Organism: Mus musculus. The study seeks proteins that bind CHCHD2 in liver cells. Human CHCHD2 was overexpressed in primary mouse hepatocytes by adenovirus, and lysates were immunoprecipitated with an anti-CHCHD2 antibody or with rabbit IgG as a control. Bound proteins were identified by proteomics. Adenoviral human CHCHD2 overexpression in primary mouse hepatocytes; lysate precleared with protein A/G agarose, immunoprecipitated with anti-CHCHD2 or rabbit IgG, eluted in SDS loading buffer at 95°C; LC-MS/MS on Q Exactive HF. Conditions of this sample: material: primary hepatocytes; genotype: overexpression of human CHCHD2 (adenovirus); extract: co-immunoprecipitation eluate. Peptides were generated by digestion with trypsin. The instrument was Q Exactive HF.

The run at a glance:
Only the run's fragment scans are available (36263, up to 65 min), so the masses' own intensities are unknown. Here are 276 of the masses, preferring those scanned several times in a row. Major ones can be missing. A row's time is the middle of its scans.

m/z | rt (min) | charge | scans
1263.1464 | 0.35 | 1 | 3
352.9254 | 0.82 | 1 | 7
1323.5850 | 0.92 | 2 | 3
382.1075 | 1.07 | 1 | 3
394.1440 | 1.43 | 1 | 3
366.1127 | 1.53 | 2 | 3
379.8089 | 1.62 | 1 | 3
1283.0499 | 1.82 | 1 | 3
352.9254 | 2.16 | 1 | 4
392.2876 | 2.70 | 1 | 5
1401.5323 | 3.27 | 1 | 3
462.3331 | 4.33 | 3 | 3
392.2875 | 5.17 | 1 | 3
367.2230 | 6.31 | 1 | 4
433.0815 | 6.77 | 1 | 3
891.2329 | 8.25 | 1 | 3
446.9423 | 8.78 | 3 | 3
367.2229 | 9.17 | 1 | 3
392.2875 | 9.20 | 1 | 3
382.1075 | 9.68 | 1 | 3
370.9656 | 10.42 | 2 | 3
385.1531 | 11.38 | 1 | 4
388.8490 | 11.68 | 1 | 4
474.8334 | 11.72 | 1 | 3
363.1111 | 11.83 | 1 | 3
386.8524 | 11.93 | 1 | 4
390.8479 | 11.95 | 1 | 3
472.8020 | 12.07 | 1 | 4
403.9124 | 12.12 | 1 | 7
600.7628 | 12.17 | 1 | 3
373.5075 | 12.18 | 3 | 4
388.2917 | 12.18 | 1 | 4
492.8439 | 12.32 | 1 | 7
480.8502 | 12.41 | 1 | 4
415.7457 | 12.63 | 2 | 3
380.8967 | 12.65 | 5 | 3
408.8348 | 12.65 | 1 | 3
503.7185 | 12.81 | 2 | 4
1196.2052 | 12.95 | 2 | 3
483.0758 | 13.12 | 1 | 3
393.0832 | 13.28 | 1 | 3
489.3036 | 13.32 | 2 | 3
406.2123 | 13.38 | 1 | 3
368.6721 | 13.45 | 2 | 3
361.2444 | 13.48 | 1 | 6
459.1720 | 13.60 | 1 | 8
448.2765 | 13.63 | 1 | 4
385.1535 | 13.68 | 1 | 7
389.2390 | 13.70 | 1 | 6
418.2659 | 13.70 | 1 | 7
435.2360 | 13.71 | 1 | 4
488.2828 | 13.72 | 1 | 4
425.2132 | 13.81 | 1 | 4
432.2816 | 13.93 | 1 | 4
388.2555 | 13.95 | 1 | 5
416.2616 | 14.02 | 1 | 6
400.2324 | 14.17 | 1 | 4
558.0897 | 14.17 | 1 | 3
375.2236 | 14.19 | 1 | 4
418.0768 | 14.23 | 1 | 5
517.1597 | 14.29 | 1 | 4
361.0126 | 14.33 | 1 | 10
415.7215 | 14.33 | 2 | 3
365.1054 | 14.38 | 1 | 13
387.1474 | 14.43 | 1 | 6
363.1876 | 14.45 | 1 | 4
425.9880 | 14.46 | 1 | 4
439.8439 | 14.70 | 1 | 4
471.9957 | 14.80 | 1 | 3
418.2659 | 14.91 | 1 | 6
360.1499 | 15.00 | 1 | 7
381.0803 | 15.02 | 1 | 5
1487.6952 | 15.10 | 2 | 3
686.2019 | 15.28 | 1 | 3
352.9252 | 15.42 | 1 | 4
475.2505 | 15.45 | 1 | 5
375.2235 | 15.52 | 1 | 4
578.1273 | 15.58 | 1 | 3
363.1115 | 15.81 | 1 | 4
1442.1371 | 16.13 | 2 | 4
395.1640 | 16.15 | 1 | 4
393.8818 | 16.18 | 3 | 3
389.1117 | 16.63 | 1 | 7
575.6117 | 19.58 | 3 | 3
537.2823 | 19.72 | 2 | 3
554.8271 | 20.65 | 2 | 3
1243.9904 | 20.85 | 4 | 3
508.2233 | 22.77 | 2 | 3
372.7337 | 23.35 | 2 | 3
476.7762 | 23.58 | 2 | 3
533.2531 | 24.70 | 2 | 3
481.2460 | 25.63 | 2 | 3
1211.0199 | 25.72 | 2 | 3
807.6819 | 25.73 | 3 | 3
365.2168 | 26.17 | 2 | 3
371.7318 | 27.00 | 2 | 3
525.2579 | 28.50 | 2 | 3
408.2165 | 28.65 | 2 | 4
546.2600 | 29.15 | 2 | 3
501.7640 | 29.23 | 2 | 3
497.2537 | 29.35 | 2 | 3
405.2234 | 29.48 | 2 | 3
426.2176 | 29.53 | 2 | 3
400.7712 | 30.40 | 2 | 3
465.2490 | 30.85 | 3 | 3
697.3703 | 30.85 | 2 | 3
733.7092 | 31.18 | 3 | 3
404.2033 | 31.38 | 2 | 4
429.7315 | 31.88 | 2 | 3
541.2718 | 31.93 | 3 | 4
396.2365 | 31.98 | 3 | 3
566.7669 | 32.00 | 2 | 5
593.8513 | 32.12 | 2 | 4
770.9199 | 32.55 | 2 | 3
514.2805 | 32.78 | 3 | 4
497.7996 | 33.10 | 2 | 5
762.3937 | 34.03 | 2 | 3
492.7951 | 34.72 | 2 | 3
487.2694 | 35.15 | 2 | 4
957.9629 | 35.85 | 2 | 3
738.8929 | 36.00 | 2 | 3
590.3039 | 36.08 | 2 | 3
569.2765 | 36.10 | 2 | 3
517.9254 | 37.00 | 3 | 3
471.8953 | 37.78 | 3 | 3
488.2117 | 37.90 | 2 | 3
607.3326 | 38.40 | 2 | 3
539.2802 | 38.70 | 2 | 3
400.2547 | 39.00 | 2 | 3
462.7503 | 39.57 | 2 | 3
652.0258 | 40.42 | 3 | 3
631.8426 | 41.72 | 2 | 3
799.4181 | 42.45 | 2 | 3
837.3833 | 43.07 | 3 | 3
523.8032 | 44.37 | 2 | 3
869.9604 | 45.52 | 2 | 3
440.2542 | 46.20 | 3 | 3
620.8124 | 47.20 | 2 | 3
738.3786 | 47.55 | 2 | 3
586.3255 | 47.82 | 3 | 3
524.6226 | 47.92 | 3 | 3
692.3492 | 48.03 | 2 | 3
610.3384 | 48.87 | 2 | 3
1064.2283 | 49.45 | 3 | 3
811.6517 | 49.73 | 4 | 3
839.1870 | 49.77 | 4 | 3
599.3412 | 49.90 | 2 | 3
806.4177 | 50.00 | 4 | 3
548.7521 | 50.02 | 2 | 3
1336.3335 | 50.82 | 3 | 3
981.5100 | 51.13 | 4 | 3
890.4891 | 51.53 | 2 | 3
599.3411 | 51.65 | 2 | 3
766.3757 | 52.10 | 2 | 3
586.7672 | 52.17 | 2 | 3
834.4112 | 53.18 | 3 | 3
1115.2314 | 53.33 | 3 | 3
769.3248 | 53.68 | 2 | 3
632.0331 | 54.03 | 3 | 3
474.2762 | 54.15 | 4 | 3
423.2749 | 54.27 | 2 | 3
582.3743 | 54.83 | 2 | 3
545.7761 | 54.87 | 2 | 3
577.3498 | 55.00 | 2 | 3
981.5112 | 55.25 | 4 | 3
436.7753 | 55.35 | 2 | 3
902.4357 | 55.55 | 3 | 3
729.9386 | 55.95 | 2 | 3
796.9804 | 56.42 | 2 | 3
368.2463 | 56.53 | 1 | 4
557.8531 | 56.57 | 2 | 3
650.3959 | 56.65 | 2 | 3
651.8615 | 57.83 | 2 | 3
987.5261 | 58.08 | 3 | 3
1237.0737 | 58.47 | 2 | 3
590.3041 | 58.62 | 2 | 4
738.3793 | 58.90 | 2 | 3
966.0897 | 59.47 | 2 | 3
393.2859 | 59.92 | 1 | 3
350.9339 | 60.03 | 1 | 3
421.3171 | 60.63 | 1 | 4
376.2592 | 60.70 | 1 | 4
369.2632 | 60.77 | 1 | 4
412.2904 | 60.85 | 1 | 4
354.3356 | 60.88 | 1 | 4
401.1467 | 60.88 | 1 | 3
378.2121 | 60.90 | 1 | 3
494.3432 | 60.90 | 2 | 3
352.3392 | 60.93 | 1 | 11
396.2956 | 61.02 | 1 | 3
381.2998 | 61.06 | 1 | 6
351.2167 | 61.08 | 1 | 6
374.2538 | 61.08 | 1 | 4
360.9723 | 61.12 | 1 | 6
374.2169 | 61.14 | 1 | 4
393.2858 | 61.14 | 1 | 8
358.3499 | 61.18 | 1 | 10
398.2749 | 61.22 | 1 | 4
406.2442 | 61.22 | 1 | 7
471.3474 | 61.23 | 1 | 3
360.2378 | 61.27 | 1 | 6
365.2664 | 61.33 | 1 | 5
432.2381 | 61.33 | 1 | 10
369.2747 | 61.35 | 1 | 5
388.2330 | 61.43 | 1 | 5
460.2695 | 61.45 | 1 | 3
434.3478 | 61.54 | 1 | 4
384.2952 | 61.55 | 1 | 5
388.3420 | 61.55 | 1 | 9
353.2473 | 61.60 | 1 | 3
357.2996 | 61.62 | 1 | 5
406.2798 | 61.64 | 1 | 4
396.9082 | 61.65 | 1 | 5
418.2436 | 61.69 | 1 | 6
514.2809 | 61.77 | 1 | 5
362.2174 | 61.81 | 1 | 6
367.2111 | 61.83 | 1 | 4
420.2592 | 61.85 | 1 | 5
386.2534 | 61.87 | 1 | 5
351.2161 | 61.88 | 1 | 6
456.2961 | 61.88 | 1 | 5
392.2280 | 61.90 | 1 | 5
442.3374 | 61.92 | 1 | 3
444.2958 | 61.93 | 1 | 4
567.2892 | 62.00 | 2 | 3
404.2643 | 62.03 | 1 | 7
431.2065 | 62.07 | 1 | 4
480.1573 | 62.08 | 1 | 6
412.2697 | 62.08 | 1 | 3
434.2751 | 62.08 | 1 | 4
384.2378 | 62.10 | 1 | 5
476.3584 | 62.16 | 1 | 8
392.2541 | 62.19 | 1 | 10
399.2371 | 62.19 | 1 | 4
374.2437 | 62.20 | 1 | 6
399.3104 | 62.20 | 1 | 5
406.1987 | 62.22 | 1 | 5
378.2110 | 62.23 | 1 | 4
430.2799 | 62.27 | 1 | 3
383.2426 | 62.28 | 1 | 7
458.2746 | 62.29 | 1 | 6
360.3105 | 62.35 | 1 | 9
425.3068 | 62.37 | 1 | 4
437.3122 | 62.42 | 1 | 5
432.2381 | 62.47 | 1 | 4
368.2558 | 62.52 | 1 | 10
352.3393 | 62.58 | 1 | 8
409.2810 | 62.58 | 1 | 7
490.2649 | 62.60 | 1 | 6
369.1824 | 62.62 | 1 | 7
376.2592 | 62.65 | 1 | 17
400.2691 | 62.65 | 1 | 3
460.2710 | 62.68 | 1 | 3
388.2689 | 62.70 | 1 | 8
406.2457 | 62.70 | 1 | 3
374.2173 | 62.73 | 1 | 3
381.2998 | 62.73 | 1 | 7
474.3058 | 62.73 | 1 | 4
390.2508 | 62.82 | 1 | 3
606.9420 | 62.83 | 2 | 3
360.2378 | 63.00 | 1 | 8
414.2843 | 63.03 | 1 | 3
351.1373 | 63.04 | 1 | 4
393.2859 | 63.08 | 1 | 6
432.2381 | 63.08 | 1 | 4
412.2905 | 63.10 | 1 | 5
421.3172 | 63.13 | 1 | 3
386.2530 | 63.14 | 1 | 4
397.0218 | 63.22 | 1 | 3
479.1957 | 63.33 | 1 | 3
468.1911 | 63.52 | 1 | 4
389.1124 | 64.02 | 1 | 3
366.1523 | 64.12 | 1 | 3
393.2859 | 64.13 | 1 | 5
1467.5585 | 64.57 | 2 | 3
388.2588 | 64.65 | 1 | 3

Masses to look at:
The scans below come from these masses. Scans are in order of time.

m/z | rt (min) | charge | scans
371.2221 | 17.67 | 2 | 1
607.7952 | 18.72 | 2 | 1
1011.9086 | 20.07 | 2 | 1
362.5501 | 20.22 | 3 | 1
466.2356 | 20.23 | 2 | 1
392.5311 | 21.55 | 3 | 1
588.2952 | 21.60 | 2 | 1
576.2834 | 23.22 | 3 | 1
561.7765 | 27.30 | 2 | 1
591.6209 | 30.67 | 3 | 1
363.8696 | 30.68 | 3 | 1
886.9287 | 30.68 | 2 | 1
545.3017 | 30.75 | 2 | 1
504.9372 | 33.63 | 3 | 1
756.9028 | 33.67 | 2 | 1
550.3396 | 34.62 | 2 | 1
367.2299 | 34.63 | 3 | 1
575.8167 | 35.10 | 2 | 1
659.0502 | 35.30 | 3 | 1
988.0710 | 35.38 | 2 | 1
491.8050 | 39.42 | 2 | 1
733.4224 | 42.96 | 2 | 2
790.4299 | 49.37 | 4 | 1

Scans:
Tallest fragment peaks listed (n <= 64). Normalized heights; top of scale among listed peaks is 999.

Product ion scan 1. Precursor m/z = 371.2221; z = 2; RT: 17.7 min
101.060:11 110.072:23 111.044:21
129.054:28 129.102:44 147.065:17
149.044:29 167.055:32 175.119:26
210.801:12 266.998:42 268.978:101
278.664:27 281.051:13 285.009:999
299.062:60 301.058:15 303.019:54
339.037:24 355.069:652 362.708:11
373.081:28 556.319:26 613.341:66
Suggested sequence: KGPQGVR [good]
Assignments:
175.119: y1
278.664: y5^2+
362.708: prec-NH3^2+
556.319: y5
613.341: y6

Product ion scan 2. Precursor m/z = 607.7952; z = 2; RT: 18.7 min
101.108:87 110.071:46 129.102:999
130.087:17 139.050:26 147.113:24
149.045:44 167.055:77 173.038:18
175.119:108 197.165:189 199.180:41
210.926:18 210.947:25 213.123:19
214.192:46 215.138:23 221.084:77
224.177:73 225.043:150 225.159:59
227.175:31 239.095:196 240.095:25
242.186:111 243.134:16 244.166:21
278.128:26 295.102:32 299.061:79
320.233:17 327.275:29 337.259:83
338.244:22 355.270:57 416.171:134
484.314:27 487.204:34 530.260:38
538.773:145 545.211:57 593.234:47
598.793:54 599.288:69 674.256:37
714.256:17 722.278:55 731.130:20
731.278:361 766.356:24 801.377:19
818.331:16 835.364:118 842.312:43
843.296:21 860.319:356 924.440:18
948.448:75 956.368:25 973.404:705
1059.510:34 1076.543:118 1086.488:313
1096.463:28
Suggested sequence: no reliable match

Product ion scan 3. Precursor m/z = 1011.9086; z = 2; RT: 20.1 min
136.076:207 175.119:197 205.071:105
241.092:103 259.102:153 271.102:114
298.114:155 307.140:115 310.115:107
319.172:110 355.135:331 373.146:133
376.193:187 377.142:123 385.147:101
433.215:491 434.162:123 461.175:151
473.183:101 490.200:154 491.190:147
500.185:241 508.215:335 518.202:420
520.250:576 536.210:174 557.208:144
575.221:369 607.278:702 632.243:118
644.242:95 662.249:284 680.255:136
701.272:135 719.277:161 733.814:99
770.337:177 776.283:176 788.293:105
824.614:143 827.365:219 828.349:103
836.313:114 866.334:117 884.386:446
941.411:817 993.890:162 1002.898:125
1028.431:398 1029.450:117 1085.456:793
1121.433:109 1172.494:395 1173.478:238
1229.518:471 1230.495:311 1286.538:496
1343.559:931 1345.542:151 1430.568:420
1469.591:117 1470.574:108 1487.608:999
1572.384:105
Suggested sequence: GGSGGGYGSGGGSGSGGGYSSGGGSR [firm]
Assignments:
136.076: imm(Y)
175.119: y1
241.092: b4-H2O
259.102: b4
298.114: b5-H2O
319.172: y3
355.135: b6-H2O
373.146: b6
376.193: y4
433.215: y5
508.215: a7
518.202: b7-H2O
520.250: y6
536.210: b7
575.221: b8-H2O
607.278: y7
662.249: b9-H2O
680.255: b9
719.277: b10-H2O
770.337: y8
776.283: b11-H2O
827.365: y9
884.386: y10
941.411: y11
1002.898: prec-H2O^2+
1028.431: y12
1085.456: y13
1121.433: b16-H2O
1172.494: y14
1229.518: y15
1286.538: y16
1343.559: y17
1430.568: y18
1469.591: y19-H2O
1470.574: y19-NH3
1487.608: y19

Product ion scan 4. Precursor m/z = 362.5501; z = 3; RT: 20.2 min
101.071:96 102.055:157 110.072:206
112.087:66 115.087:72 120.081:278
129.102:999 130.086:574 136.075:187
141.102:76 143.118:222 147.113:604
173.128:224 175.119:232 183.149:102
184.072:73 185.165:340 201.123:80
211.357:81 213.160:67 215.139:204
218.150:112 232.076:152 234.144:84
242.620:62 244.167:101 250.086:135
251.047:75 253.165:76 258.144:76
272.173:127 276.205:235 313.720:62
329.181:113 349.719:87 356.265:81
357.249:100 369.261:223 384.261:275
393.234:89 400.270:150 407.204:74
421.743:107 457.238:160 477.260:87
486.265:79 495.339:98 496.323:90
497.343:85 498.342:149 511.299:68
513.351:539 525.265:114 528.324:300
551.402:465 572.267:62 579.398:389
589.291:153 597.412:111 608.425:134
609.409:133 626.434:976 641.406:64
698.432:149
Suggested sequence: KVVGLDQQAK [good]
Assignments:
101.071: imm(Q)
129.102: y1-H2O
130.086: y1-NH3
147.113: y1
201.123: y2-NH3
218.150: y2
329.181: y3-NH3
356.265: a4
384.261: b4
457.238: y4-NH3
497.343: b5
572.267: y5-NH3
589.291: y5

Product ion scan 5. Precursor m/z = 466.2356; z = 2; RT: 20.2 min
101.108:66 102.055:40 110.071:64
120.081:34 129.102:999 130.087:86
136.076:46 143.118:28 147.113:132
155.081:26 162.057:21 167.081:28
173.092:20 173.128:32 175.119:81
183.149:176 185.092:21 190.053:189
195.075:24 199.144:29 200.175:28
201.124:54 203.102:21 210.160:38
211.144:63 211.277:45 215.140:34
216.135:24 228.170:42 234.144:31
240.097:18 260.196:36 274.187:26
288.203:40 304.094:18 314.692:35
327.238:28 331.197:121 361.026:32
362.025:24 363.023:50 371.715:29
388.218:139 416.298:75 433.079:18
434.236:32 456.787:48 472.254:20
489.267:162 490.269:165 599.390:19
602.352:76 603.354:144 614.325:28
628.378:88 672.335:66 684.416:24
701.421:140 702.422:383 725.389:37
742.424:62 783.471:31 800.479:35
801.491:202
Suggested sequence: none found
Some peaks fit a peptide that may have been co-isolated: KVVLTGPSK (2+), giving y1 147.113, b2 228.170, y2 234.144, b3 327.238, y3 331.197, y4 388.218, y5 489.267, y6 602.352, y7 701.421

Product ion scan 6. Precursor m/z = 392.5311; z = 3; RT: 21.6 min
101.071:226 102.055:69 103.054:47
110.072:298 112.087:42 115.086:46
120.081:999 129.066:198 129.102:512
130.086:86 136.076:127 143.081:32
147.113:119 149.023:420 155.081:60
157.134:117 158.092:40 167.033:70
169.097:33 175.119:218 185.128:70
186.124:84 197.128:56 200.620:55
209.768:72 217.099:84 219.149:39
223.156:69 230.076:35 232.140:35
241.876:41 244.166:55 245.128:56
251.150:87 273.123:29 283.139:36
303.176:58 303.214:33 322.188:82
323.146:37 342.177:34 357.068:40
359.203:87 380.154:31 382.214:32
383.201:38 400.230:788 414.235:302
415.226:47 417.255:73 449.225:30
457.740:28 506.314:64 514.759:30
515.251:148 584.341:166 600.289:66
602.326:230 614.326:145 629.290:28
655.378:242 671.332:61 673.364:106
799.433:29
Suggested sequence: FNDGKVDPAGR [firm]
Assignments:
112.087: imm(R-NH3)
120.081: imm(F)
158.092: y1-NH3
175.119: y1
200.620: y4^2+
232.140: y2
273.123: b5-NH3^2+
303.176: y3
383.201: y4-NH3
400.230: y4
449.225: y9-NH3^2+
457.740: y9^2+
514.759: y10^2+
515.251: y5
614.326: y6
799.433: y8

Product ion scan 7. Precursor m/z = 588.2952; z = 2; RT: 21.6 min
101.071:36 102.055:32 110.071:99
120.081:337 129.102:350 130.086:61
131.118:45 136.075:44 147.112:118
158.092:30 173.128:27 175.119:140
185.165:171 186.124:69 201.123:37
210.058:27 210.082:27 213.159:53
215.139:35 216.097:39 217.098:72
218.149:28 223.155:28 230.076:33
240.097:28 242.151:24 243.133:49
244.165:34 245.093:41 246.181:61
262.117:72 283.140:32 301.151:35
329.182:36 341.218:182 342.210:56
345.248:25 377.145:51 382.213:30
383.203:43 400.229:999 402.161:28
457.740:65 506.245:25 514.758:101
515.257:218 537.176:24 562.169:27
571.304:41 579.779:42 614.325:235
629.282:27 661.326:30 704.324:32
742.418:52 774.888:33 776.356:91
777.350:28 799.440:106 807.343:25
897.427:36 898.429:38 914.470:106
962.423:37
Same neutral mass as scan 6, at another charge and at about the same time. Shared peaks include scan 6's y1, y4, y5, y6, y8, y9^2+ and y10^2+.
Suggested sequence: FNDGKVDPAGR [firm]
Assignments:
120.081: imm(F)
158.092: y1-NH3
175.119: y1
186.124: int GK
230.076: int ND
245.093: b2-NH3
262.117: b2
301.151: int DGK
377.145: b3
383.203: y4-NH3
400.229: y4
457.740: y9^2+
506.245: y10-NH3^2+
514.758: y10^2+
515.257: y5
579.779: prec-NH3^2+
614.325: y6
661.326: b6
742.418: y7
776.356: b7
799.440: y8
914.470: y9

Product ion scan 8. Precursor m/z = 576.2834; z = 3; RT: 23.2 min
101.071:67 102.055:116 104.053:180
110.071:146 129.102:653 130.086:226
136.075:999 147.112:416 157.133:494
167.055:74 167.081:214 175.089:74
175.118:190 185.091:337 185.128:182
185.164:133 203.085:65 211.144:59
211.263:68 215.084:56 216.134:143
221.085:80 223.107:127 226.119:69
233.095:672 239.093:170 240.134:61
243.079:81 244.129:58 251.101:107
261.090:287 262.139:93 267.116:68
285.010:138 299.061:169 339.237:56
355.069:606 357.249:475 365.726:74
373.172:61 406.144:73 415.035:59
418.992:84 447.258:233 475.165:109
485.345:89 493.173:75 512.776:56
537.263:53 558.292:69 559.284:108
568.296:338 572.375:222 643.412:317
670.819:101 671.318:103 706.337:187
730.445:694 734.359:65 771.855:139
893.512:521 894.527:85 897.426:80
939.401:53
Suggested sequence: ALMAAEDKYSQKEDK [firm]
Assignments:
101.071: imm(Q)
102.055: imm(E)
104.053: imm(M)
129.102: y1-H2O
130.086: y1-NH3
136.075: imm(Y)
147.112: y1
157.133: a2
185.128: b2
244.129: y2-H2O
262.139: y2
373.172: y3-H2O
670.819: y11^2+
671.318: y11^2+ isotope
706.337: y12^2+
734.359: y6
771.855: y13^2+
897.426: y7

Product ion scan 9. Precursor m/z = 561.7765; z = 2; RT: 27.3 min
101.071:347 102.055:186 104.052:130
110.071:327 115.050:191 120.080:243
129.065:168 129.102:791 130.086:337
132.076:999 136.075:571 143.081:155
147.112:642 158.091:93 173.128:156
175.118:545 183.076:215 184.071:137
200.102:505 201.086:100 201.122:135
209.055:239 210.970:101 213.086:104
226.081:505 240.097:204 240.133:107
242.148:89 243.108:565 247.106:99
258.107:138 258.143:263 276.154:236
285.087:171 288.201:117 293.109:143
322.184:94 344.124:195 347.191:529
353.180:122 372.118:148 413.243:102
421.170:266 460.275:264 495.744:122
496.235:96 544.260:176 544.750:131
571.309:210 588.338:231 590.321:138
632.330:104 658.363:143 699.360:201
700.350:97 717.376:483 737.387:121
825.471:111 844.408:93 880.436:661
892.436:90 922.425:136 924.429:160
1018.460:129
Suggested sequence: NQYEQLAEK [firm]
Assignments:
101.071: imm(Q)
102.055: imm(E)
129.102: y1-H2O
130.086: y1-NH3
136.075: imm(Y)
147.112: y1
226.081: b2-NH3
243.108: b2
258.143: y2-H2O
276.154: y2
347.191: y3
421.170: int QYE
460.275: y4
495.744: y8-H2O^2+
496.235: y8-NH3^2+
571.309: y5-NH3
588.338: y5
699.360: y6-H2O
700.350: y6-NH3
717.376: y6
880.436: y7

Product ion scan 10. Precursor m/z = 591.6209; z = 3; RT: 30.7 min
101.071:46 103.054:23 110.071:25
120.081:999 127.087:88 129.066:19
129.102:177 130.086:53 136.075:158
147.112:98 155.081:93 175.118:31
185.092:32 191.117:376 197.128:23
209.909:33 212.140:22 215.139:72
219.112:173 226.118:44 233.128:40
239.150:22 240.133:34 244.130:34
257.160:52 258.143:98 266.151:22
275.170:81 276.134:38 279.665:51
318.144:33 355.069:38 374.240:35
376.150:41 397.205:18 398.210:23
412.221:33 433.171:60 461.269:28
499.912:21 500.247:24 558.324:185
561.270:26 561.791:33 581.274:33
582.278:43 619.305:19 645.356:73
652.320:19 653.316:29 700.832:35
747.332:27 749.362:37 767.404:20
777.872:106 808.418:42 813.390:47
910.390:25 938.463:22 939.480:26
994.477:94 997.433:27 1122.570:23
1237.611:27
Suggested sequence: FAGPYDKGEYSPSVQK [firm]
Assignments:
101.071: imm(Q)
120.081: imm(F)
127.087: int GP-CO
129.066: int AG
129.102: y1-H2O
130.086: y1-NH3
136.075: imm(Y)
147.112: y1
155.081: int GP
185.092: int SP
191.117: a2
219.112: b2
226.118: int AGP
244.130: int DK
257.160: y2-H2O
258.143: y2-NH3
275.170: y2
276.134: b3
279.665: y5^2+
318.144: int GPY
374.240: y3
376.150: int PYD
433.171: int GPYD
461.269: y4
499.912: y13^3+
500.247: y13^3+ isotope
558.324: y5
561.791: y10^2+
619.305: y11^2+
645.356: y6
700.832: y12^2+
749.362: y13^2+
777.872: y14^2+
808.418: y7
813.390: y15^2+
994.477: y9
1122.570: y10
1237.611: y11

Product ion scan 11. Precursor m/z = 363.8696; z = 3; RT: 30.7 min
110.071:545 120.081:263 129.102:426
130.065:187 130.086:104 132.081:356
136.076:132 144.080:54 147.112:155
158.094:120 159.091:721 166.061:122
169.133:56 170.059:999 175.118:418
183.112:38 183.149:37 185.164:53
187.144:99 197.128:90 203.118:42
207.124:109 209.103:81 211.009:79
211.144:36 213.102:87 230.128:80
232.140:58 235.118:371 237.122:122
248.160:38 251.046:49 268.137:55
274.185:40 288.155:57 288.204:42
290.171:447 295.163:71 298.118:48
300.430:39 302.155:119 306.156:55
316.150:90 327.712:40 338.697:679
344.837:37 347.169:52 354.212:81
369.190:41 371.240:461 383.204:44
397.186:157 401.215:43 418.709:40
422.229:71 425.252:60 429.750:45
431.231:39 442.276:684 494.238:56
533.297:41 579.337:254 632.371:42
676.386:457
Suggested sequence: WAGVPHAPVR [firm]
Assignments:
110.071: imm(H)
158.094: y1-NH3
159.091: imm(W)
169.133: int VP-CO
175.118: y1
197.128: int VP
207.124: int PH-CO
209.103: int HA
230.128: a2
235.118: int PH
274.185: y2
290.171: y5^2+
306.156: int PHA
338.697: y6^2+
354.212: y3-NH3
371.240: y3
425.252: y4-NH3
442.276: y4
579.337: y5
676.386: y6

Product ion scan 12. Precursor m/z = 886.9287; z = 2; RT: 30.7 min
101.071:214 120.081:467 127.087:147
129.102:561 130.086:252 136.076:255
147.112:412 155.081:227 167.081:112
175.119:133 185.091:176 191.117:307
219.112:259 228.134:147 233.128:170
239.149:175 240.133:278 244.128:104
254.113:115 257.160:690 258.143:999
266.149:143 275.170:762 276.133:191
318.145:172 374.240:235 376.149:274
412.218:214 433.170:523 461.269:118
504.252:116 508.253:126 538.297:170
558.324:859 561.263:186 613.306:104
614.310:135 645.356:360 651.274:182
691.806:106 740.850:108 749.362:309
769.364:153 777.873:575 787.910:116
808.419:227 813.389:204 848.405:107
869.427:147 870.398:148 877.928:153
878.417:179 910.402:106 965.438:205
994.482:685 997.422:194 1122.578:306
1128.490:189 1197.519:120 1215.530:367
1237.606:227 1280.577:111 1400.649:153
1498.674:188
Same neutral mass as scan 10, in a different charge state and at about the same time. The peaks in common include scan 10's y6, y7, y9, y10, y11, y13^2+, y14^2+ and y15^2+.
Suggested sequence: FAGPYDKGEYSPSVQK [firm]
Assignments:
101.071: imm(Q)
120.081: imm(F)
127.087: int GP-CO
129.102: y1-H2O
130.086: y1-NH3
136.076: imm(Y)
147.112: y1
155.081: int GP
167.081: int SP-H2O
185.091: int SP
191.117: a2
219.112: b2
228.134: int VQ
244.128: int DK
257.160: y2-H2O
258.143: y2-NH3
275.170: y2
276.133: b3
318.145: int GPY
374.240: y3
376.149: int PYD
412.218: int PSVQ
433.170: int GPYD
461.269: y4
558.324: y5
561.263: int PYDKG
645.356: y6
651.274: b6
691.806: b13-NH3^2+
749.362: y13^2+
769.364: y14-NH3^2+
777.873: y14^2+
808.419: y7
813.389: y15^2+
877.928: prec-H2O^2+
878.417: prec-NH3^2+
965.438: b9
994.482: y9
1122.578: y10
1128.490: b10
1197.519: b11-H2O
1215.530: b11
1237.606: y11
1400.649: y12
1498.674: b14

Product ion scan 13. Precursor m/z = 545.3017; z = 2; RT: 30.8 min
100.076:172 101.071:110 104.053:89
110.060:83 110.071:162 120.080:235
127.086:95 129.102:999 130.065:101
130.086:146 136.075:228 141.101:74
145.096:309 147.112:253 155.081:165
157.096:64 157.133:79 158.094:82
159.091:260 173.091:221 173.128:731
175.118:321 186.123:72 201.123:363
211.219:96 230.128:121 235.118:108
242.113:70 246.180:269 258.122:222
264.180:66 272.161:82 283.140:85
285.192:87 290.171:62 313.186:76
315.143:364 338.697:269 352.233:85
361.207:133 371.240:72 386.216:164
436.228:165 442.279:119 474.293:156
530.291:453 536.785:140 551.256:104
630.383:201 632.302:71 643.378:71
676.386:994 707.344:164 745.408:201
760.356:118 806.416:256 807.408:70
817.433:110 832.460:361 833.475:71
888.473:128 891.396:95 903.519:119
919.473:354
The same neutral mass as scan 11, at another charge and at about the same time. Recurring here: scan 11's y1, y3, y4, y5^2+, y6 and y6^2+.
Suggested sequence: WAGVPHAPVR [firm]
Assignments:
110.071: imm(H)
158.094: y1-NH3
159.091: imm(W)
175.118: y1
230.128: a2
258.122: b2
290.171: y5^2+
315.143: b3
338.697: y6^2+
371.240: y3
442.279: y4
536.785: prec-NH3^2+
676.386: y6
903.519: y9

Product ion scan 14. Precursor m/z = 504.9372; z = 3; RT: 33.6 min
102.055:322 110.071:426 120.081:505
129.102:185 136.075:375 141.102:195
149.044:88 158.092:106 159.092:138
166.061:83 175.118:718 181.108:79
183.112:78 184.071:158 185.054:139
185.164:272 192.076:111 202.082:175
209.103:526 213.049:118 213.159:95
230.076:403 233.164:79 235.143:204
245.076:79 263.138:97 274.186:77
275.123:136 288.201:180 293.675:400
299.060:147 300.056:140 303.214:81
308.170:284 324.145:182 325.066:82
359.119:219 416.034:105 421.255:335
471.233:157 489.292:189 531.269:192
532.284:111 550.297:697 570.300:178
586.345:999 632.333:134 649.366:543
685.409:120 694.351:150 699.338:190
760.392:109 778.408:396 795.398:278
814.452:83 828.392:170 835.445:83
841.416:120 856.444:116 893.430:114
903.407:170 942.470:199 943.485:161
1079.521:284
Suggested sequence: AHVYVEEVPWKR [firm]
Assignments:
102.055: imm(E)
110.071: imm(H)
136.075: imm(Y)
158.092: y1-NH3
159.092: imm(W)
175.118: y1
181.108: a2
209.103: b2
293.675: y4^2+
303.214: y2
308.170: b3
471.233: b4
489.292: y3
570.300: b5
586.345: y4
685.409: y5
699.338: b6
814.452: y6
828.392: b7
943.485: y7
Probably mixed in: NDEVEFVR (2+), giving b2 230.076, y2 274.186, b3 359.119, y3 421.255, y4 550.297, y5 649.366, y6 778.408, y7 893.430

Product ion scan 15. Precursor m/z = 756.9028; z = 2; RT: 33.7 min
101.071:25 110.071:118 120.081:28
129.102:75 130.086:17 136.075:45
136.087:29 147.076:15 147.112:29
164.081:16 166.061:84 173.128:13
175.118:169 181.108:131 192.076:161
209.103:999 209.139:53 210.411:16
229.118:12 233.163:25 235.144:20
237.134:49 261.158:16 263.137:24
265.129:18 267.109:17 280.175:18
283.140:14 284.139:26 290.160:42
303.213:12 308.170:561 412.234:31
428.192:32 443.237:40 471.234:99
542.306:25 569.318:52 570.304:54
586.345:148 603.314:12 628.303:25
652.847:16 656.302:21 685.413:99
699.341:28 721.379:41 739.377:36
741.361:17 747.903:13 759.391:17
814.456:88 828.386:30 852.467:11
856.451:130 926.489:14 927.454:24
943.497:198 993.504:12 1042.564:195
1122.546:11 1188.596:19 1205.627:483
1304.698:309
The same neutral mass as scan 14, at another charge and at about the same time. Shared peaks include scan 14's b6, b7, y1, y2, y4, y5, y6 and y7.
Suggested sequence: AHVYVEEVPWKR [firm]
Assignments:
110.071: imm(H)
136.075: imm(Y)
175.118: y1
181.108: a2
209.103: b2
209.139: int HV-CO
229.118: int VE
235.144: int VY-CO
237.134: int HV
263.137: int VY
280.175: a3
284.139: int PW
290.160: b3-H2O
303.213: y2
308.170: b3
412.234: int PWK
443.237: a4
471.234: b4
542.306: a5
569.318: y4-NH3
570.304: b5
586.345: y4
603.314: y9^2+
652.847: y10^2+
685.413: y5
699.341: b6
721.379: y11^2+
814.456: y6
828.386: b7
927.454: b8
943.497: y7
1042.564: y8
1188.596: y9-NH3
1205.627: y9
1304.698: y10

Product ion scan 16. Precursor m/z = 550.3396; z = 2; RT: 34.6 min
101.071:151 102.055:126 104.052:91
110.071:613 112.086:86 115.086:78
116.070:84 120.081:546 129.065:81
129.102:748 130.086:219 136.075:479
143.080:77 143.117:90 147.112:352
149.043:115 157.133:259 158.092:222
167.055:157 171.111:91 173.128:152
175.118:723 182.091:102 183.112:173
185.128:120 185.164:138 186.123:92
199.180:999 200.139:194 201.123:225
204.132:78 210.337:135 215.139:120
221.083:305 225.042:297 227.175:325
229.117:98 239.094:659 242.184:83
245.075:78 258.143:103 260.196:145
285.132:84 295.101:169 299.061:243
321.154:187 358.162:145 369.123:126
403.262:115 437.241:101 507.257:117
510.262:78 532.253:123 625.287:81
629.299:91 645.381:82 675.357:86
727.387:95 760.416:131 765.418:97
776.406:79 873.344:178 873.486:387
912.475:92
Suggested sequence: IILDELKQK [firm]
Assignments:
101.071: imm(Q)
102.055: imm(E)
129.102: y1-H2O
130.086: y1-NH3
147.112: y1
199.180: a2
227.175: b2
258.143: y2-NH3
403.262: y3
645.381: y5
760.416: y6

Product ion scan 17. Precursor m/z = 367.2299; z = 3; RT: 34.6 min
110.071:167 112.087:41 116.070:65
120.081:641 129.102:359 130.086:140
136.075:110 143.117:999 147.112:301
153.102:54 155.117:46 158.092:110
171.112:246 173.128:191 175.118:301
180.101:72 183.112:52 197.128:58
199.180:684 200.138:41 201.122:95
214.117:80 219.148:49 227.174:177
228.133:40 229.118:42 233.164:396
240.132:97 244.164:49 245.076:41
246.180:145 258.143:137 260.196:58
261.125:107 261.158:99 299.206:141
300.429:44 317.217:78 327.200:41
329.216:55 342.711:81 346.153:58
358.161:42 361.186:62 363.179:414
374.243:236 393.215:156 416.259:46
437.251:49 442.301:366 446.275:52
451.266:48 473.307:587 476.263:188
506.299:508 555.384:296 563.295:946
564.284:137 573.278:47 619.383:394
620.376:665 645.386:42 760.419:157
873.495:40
The same neutral mass as scan 16, in a different charge state and at about the same time. The peaks in common include scan 16's b2, y1, y5 and y6.
Suggested sequence: IILDELKQK [good]
Assignments:
129.102: y1-H2O
130.086: y1-NH3
147.112: y1
199.180: a2
227.174: b2
258.143: y2-NH3
437.251: y7^2+
645.386: y5
760.419: y6
873.495: y7

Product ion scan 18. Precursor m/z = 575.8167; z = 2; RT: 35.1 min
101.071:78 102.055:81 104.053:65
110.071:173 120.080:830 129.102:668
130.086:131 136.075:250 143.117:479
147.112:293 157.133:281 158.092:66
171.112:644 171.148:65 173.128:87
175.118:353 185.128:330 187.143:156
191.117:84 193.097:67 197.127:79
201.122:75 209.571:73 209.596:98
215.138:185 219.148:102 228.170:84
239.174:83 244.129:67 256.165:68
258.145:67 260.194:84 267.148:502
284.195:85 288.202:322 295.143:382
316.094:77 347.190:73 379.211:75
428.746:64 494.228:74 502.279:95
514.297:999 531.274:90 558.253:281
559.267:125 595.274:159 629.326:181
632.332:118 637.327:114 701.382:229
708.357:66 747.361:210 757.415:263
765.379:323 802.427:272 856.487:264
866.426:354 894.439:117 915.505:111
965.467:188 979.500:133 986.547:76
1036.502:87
Suggested sequence: FFVKDPEIR [firm]
Assignments:
102.055: imm(E)
120.080: imm(F)
158.092: y1-NH3
175.118: y1
267.148: a2
288.202: y2
295.143: b2
379.211: y6^2+
428.746: y7^2+
502.279: y8^2+
514.297: y4
629.326: y5
637.327: b5
757.415: y6
856.487: y7

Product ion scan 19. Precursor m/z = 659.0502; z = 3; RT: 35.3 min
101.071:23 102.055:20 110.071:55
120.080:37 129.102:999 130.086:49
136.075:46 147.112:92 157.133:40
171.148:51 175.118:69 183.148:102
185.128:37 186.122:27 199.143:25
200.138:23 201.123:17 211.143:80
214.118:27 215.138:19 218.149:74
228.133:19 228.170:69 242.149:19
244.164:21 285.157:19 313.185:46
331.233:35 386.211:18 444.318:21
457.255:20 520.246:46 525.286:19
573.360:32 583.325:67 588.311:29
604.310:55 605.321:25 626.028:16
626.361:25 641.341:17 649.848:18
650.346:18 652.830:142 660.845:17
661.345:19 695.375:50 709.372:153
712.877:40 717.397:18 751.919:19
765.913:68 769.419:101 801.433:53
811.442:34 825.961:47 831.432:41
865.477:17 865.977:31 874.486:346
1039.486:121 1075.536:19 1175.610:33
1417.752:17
Suggested sequence: VKPLLNSIRHEDELLAK [firm]
Assignments:
102.055: imm(E)
110.071: imm(H)
129.102: y1-H2O
130.086: y1-NH3
147.112: y1
200.138: y2-H2O
201.123: y2-NH3
211.143: b2-NH3
218.149: y2
228.170: b2
331.233: y3
444.318: y4
573.360: y5
583.325: y15^3+
626.028: y16^3+
626.361: y16^3+ isotope
712.877: y12^2+
769.419: y13^2+
825.961: y14^2+
865.477: y15-H2O^2+
865.977: y15-NH3^2+
874.486: y15^2+

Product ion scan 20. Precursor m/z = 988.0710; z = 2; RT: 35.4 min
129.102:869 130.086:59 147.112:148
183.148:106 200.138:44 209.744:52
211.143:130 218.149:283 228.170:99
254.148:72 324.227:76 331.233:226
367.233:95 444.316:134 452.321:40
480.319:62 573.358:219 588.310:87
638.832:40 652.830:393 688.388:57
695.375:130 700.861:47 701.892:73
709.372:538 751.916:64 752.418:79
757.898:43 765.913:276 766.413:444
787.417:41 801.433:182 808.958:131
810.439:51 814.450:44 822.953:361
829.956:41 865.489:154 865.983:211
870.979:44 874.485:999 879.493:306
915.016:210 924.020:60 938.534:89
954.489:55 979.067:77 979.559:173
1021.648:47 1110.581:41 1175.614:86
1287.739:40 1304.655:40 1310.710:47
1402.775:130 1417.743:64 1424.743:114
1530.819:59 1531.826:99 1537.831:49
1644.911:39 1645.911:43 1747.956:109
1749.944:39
The same neutral mass as scan 19, at another charge and at about the same time. The peaks in common include that scan's b2, y1, y2, y3, y4, y5 and y15^2+.
Suggested sequence: VKPLLNSIRHEDELLAK [firm]
Assignments:
129.102: y1-H2O
130.086: y1-NH3
147.112: y1
200.138: y2-H2O
211.143: b2-NH3
218.149: y2
228.170: b2
324.227: int PLL
331.233: y3
444.316: y4
452.321: int KPLL
573.358: y5
688.388: y6
701.892: b12^2+
757.898: b13-NH3^2+
766.413: b13^2+
822.953: b14^2+
870.979: b15-NH3^2+
874.485: y15^2+
879.493: b15^2+
915.016: b16^2+
938.534: y16^2+
954.489: y8
979.067: prec-H2O^2+
979.559: prec-NH3^2+
1021.648: b9
1110.581: y9
1287.739: b11
1310.710: y11
1402.775: b12
1424.743: y12
1531.826: b13
1537.831: y13
1644.911: b14
1645.911: b14 isotope
1747.956: y15

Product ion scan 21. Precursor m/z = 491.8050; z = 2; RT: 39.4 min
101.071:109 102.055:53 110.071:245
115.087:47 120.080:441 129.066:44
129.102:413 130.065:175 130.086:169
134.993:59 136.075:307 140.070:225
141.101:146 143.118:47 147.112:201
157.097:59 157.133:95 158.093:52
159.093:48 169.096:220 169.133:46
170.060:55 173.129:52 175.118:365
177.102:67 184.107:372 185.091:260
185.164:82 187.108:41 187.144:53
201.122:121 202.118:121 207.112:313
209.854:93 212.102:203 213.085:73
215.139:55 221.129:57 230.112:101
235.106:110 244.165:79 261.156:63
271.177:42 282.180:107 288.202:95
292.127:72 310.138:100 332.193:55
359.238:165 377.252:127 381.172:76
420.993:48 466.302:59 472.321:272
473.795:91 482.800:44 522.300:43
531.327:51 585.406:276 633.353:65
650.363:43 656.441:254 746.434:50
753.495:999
Suggested sequence: QTPALIAIR [firm]
Assignments:
101.071: a1
158.093: y1-NH3
175.118: y1
202.118: a2
212.102: b2-H2O
213.085: b2-NH3
230.112: b2
271.177: y2-NH3
282.180: int PAL
288.202: y2
310.138: b3-NH3
359.238: y3
377.252: y7^2+
381.172: b4-NH3
466.302: int PALIA
472.321: y4
482.800: prec-H2O^2+
585.406: y5
656.441: y6
753.495: y7

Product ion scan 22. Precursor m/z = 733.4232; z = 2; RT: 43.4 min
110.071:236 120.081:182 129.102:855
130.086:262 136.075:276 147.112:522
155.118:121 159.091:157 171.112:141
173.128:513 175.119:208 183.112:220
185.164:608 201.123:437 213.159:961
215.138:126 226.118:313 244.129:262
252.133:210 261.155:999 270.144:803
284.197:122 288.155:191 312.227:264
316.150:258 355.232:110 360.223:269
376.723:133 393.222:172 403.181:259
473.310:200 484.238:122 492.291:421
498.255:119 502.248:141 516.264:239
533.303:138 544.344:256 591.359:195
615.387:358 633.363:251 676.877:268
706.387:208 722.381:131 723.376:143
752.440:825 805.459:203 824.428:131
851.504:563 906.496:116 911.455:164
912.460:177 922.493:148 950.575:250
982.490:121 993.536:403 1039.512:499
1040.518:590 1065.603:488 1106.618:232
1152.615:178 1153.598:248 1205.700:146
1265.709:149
Suggested sequence: LSSLDVVHAALVNK [firm]
Assignments:
110.071: imm(H)
129.102: y1-H2O
130.086: y1-NH3
147.112: y1
173.128: a2
183.112: b2-H2O
185.164: int LV-CO
201.123: b2
213.159: int LV
244.129: y2-NH3
261.155: y2
270.144: b3-H2O
284.197: int ALV
288.155: b3
316.150: int SLD
355.232: int AALV
360.223: y3
376.723: y7^2+
393.222: int HAAL
403.181: int SSLD
473.310: y4
498.255: b5-H2O
516.264: b5
533.303: y10^2+
544.344: y5
615.387: y6
633.363: y12^2+
676.877: y13^2+
752.440: y7
851.504: y8
922.493: b9
950.575: y9
993.536: b10
1065.603: y10
1106.618: b11
1265.709: y12

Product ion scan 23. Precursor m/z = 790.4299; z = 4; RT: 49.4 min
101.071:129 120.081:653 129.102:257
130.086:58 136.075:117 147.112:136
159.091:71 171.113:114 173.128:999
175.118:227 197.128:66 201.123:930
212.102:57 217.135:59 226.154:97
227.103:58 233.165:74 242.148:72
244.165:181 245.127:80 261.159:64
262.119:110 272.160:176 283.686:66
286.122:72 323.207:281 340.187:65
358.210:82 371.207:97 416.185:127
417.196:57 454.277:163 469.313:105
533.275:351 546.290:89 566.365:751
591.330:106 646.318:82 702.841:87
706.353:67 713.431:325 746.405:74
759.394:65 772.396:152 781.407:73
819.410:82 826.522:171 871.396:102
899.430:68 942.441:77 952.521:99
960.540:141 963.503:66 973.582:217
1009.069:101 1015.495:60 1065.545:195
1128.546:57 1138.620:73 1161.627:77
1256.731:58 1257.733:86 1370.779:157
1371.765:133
Suggested sequence: unassigned

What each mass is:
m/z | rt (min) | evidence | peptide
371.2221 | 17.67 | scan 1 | KGPQGVR
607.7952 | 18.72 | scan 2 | not assigned
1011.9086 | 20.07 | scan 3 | GGSGGGYGSGGGSGSGGGYSSGGGSR
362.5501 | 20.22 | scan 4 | KVVGLDQQAK
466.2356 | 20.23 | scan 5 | not assigned
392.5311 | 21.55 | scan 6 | FNDGKVDPAGR
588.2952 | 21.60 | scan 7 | FNDGKVDPAGR
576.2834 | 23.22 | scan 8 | ALMAAEDKYSQKEDK
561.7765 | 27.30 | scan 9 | NQYEQLAEK
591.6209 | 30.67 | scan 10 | FAGPYDKGEYSPSVQK
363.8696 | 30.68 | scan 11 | WAGVPHAPVR
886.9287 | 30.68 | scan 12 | FAGPYDKGEYSPSVQK
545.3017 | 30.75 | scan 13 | WAGVPHAPVR
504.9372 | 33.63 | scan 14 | AHVYVEEVPWKR
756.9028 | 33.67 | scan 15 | AHVYVEEVPWKR
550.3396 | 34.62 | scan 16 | IILDELKQK
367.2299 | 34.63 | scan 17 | IILDELKQK
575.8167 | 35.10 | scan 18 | FFVKDPEIR
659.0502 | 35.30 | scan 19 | VKPLLNSIRHEDELLAK
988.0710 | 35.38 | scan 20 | VKPLLNSIRHEDELLAK
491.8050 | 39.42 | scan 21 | QTPALIAIR
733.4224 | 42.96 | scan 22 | LSSLDVVHAALVNK
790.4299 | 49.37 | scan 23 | not assigned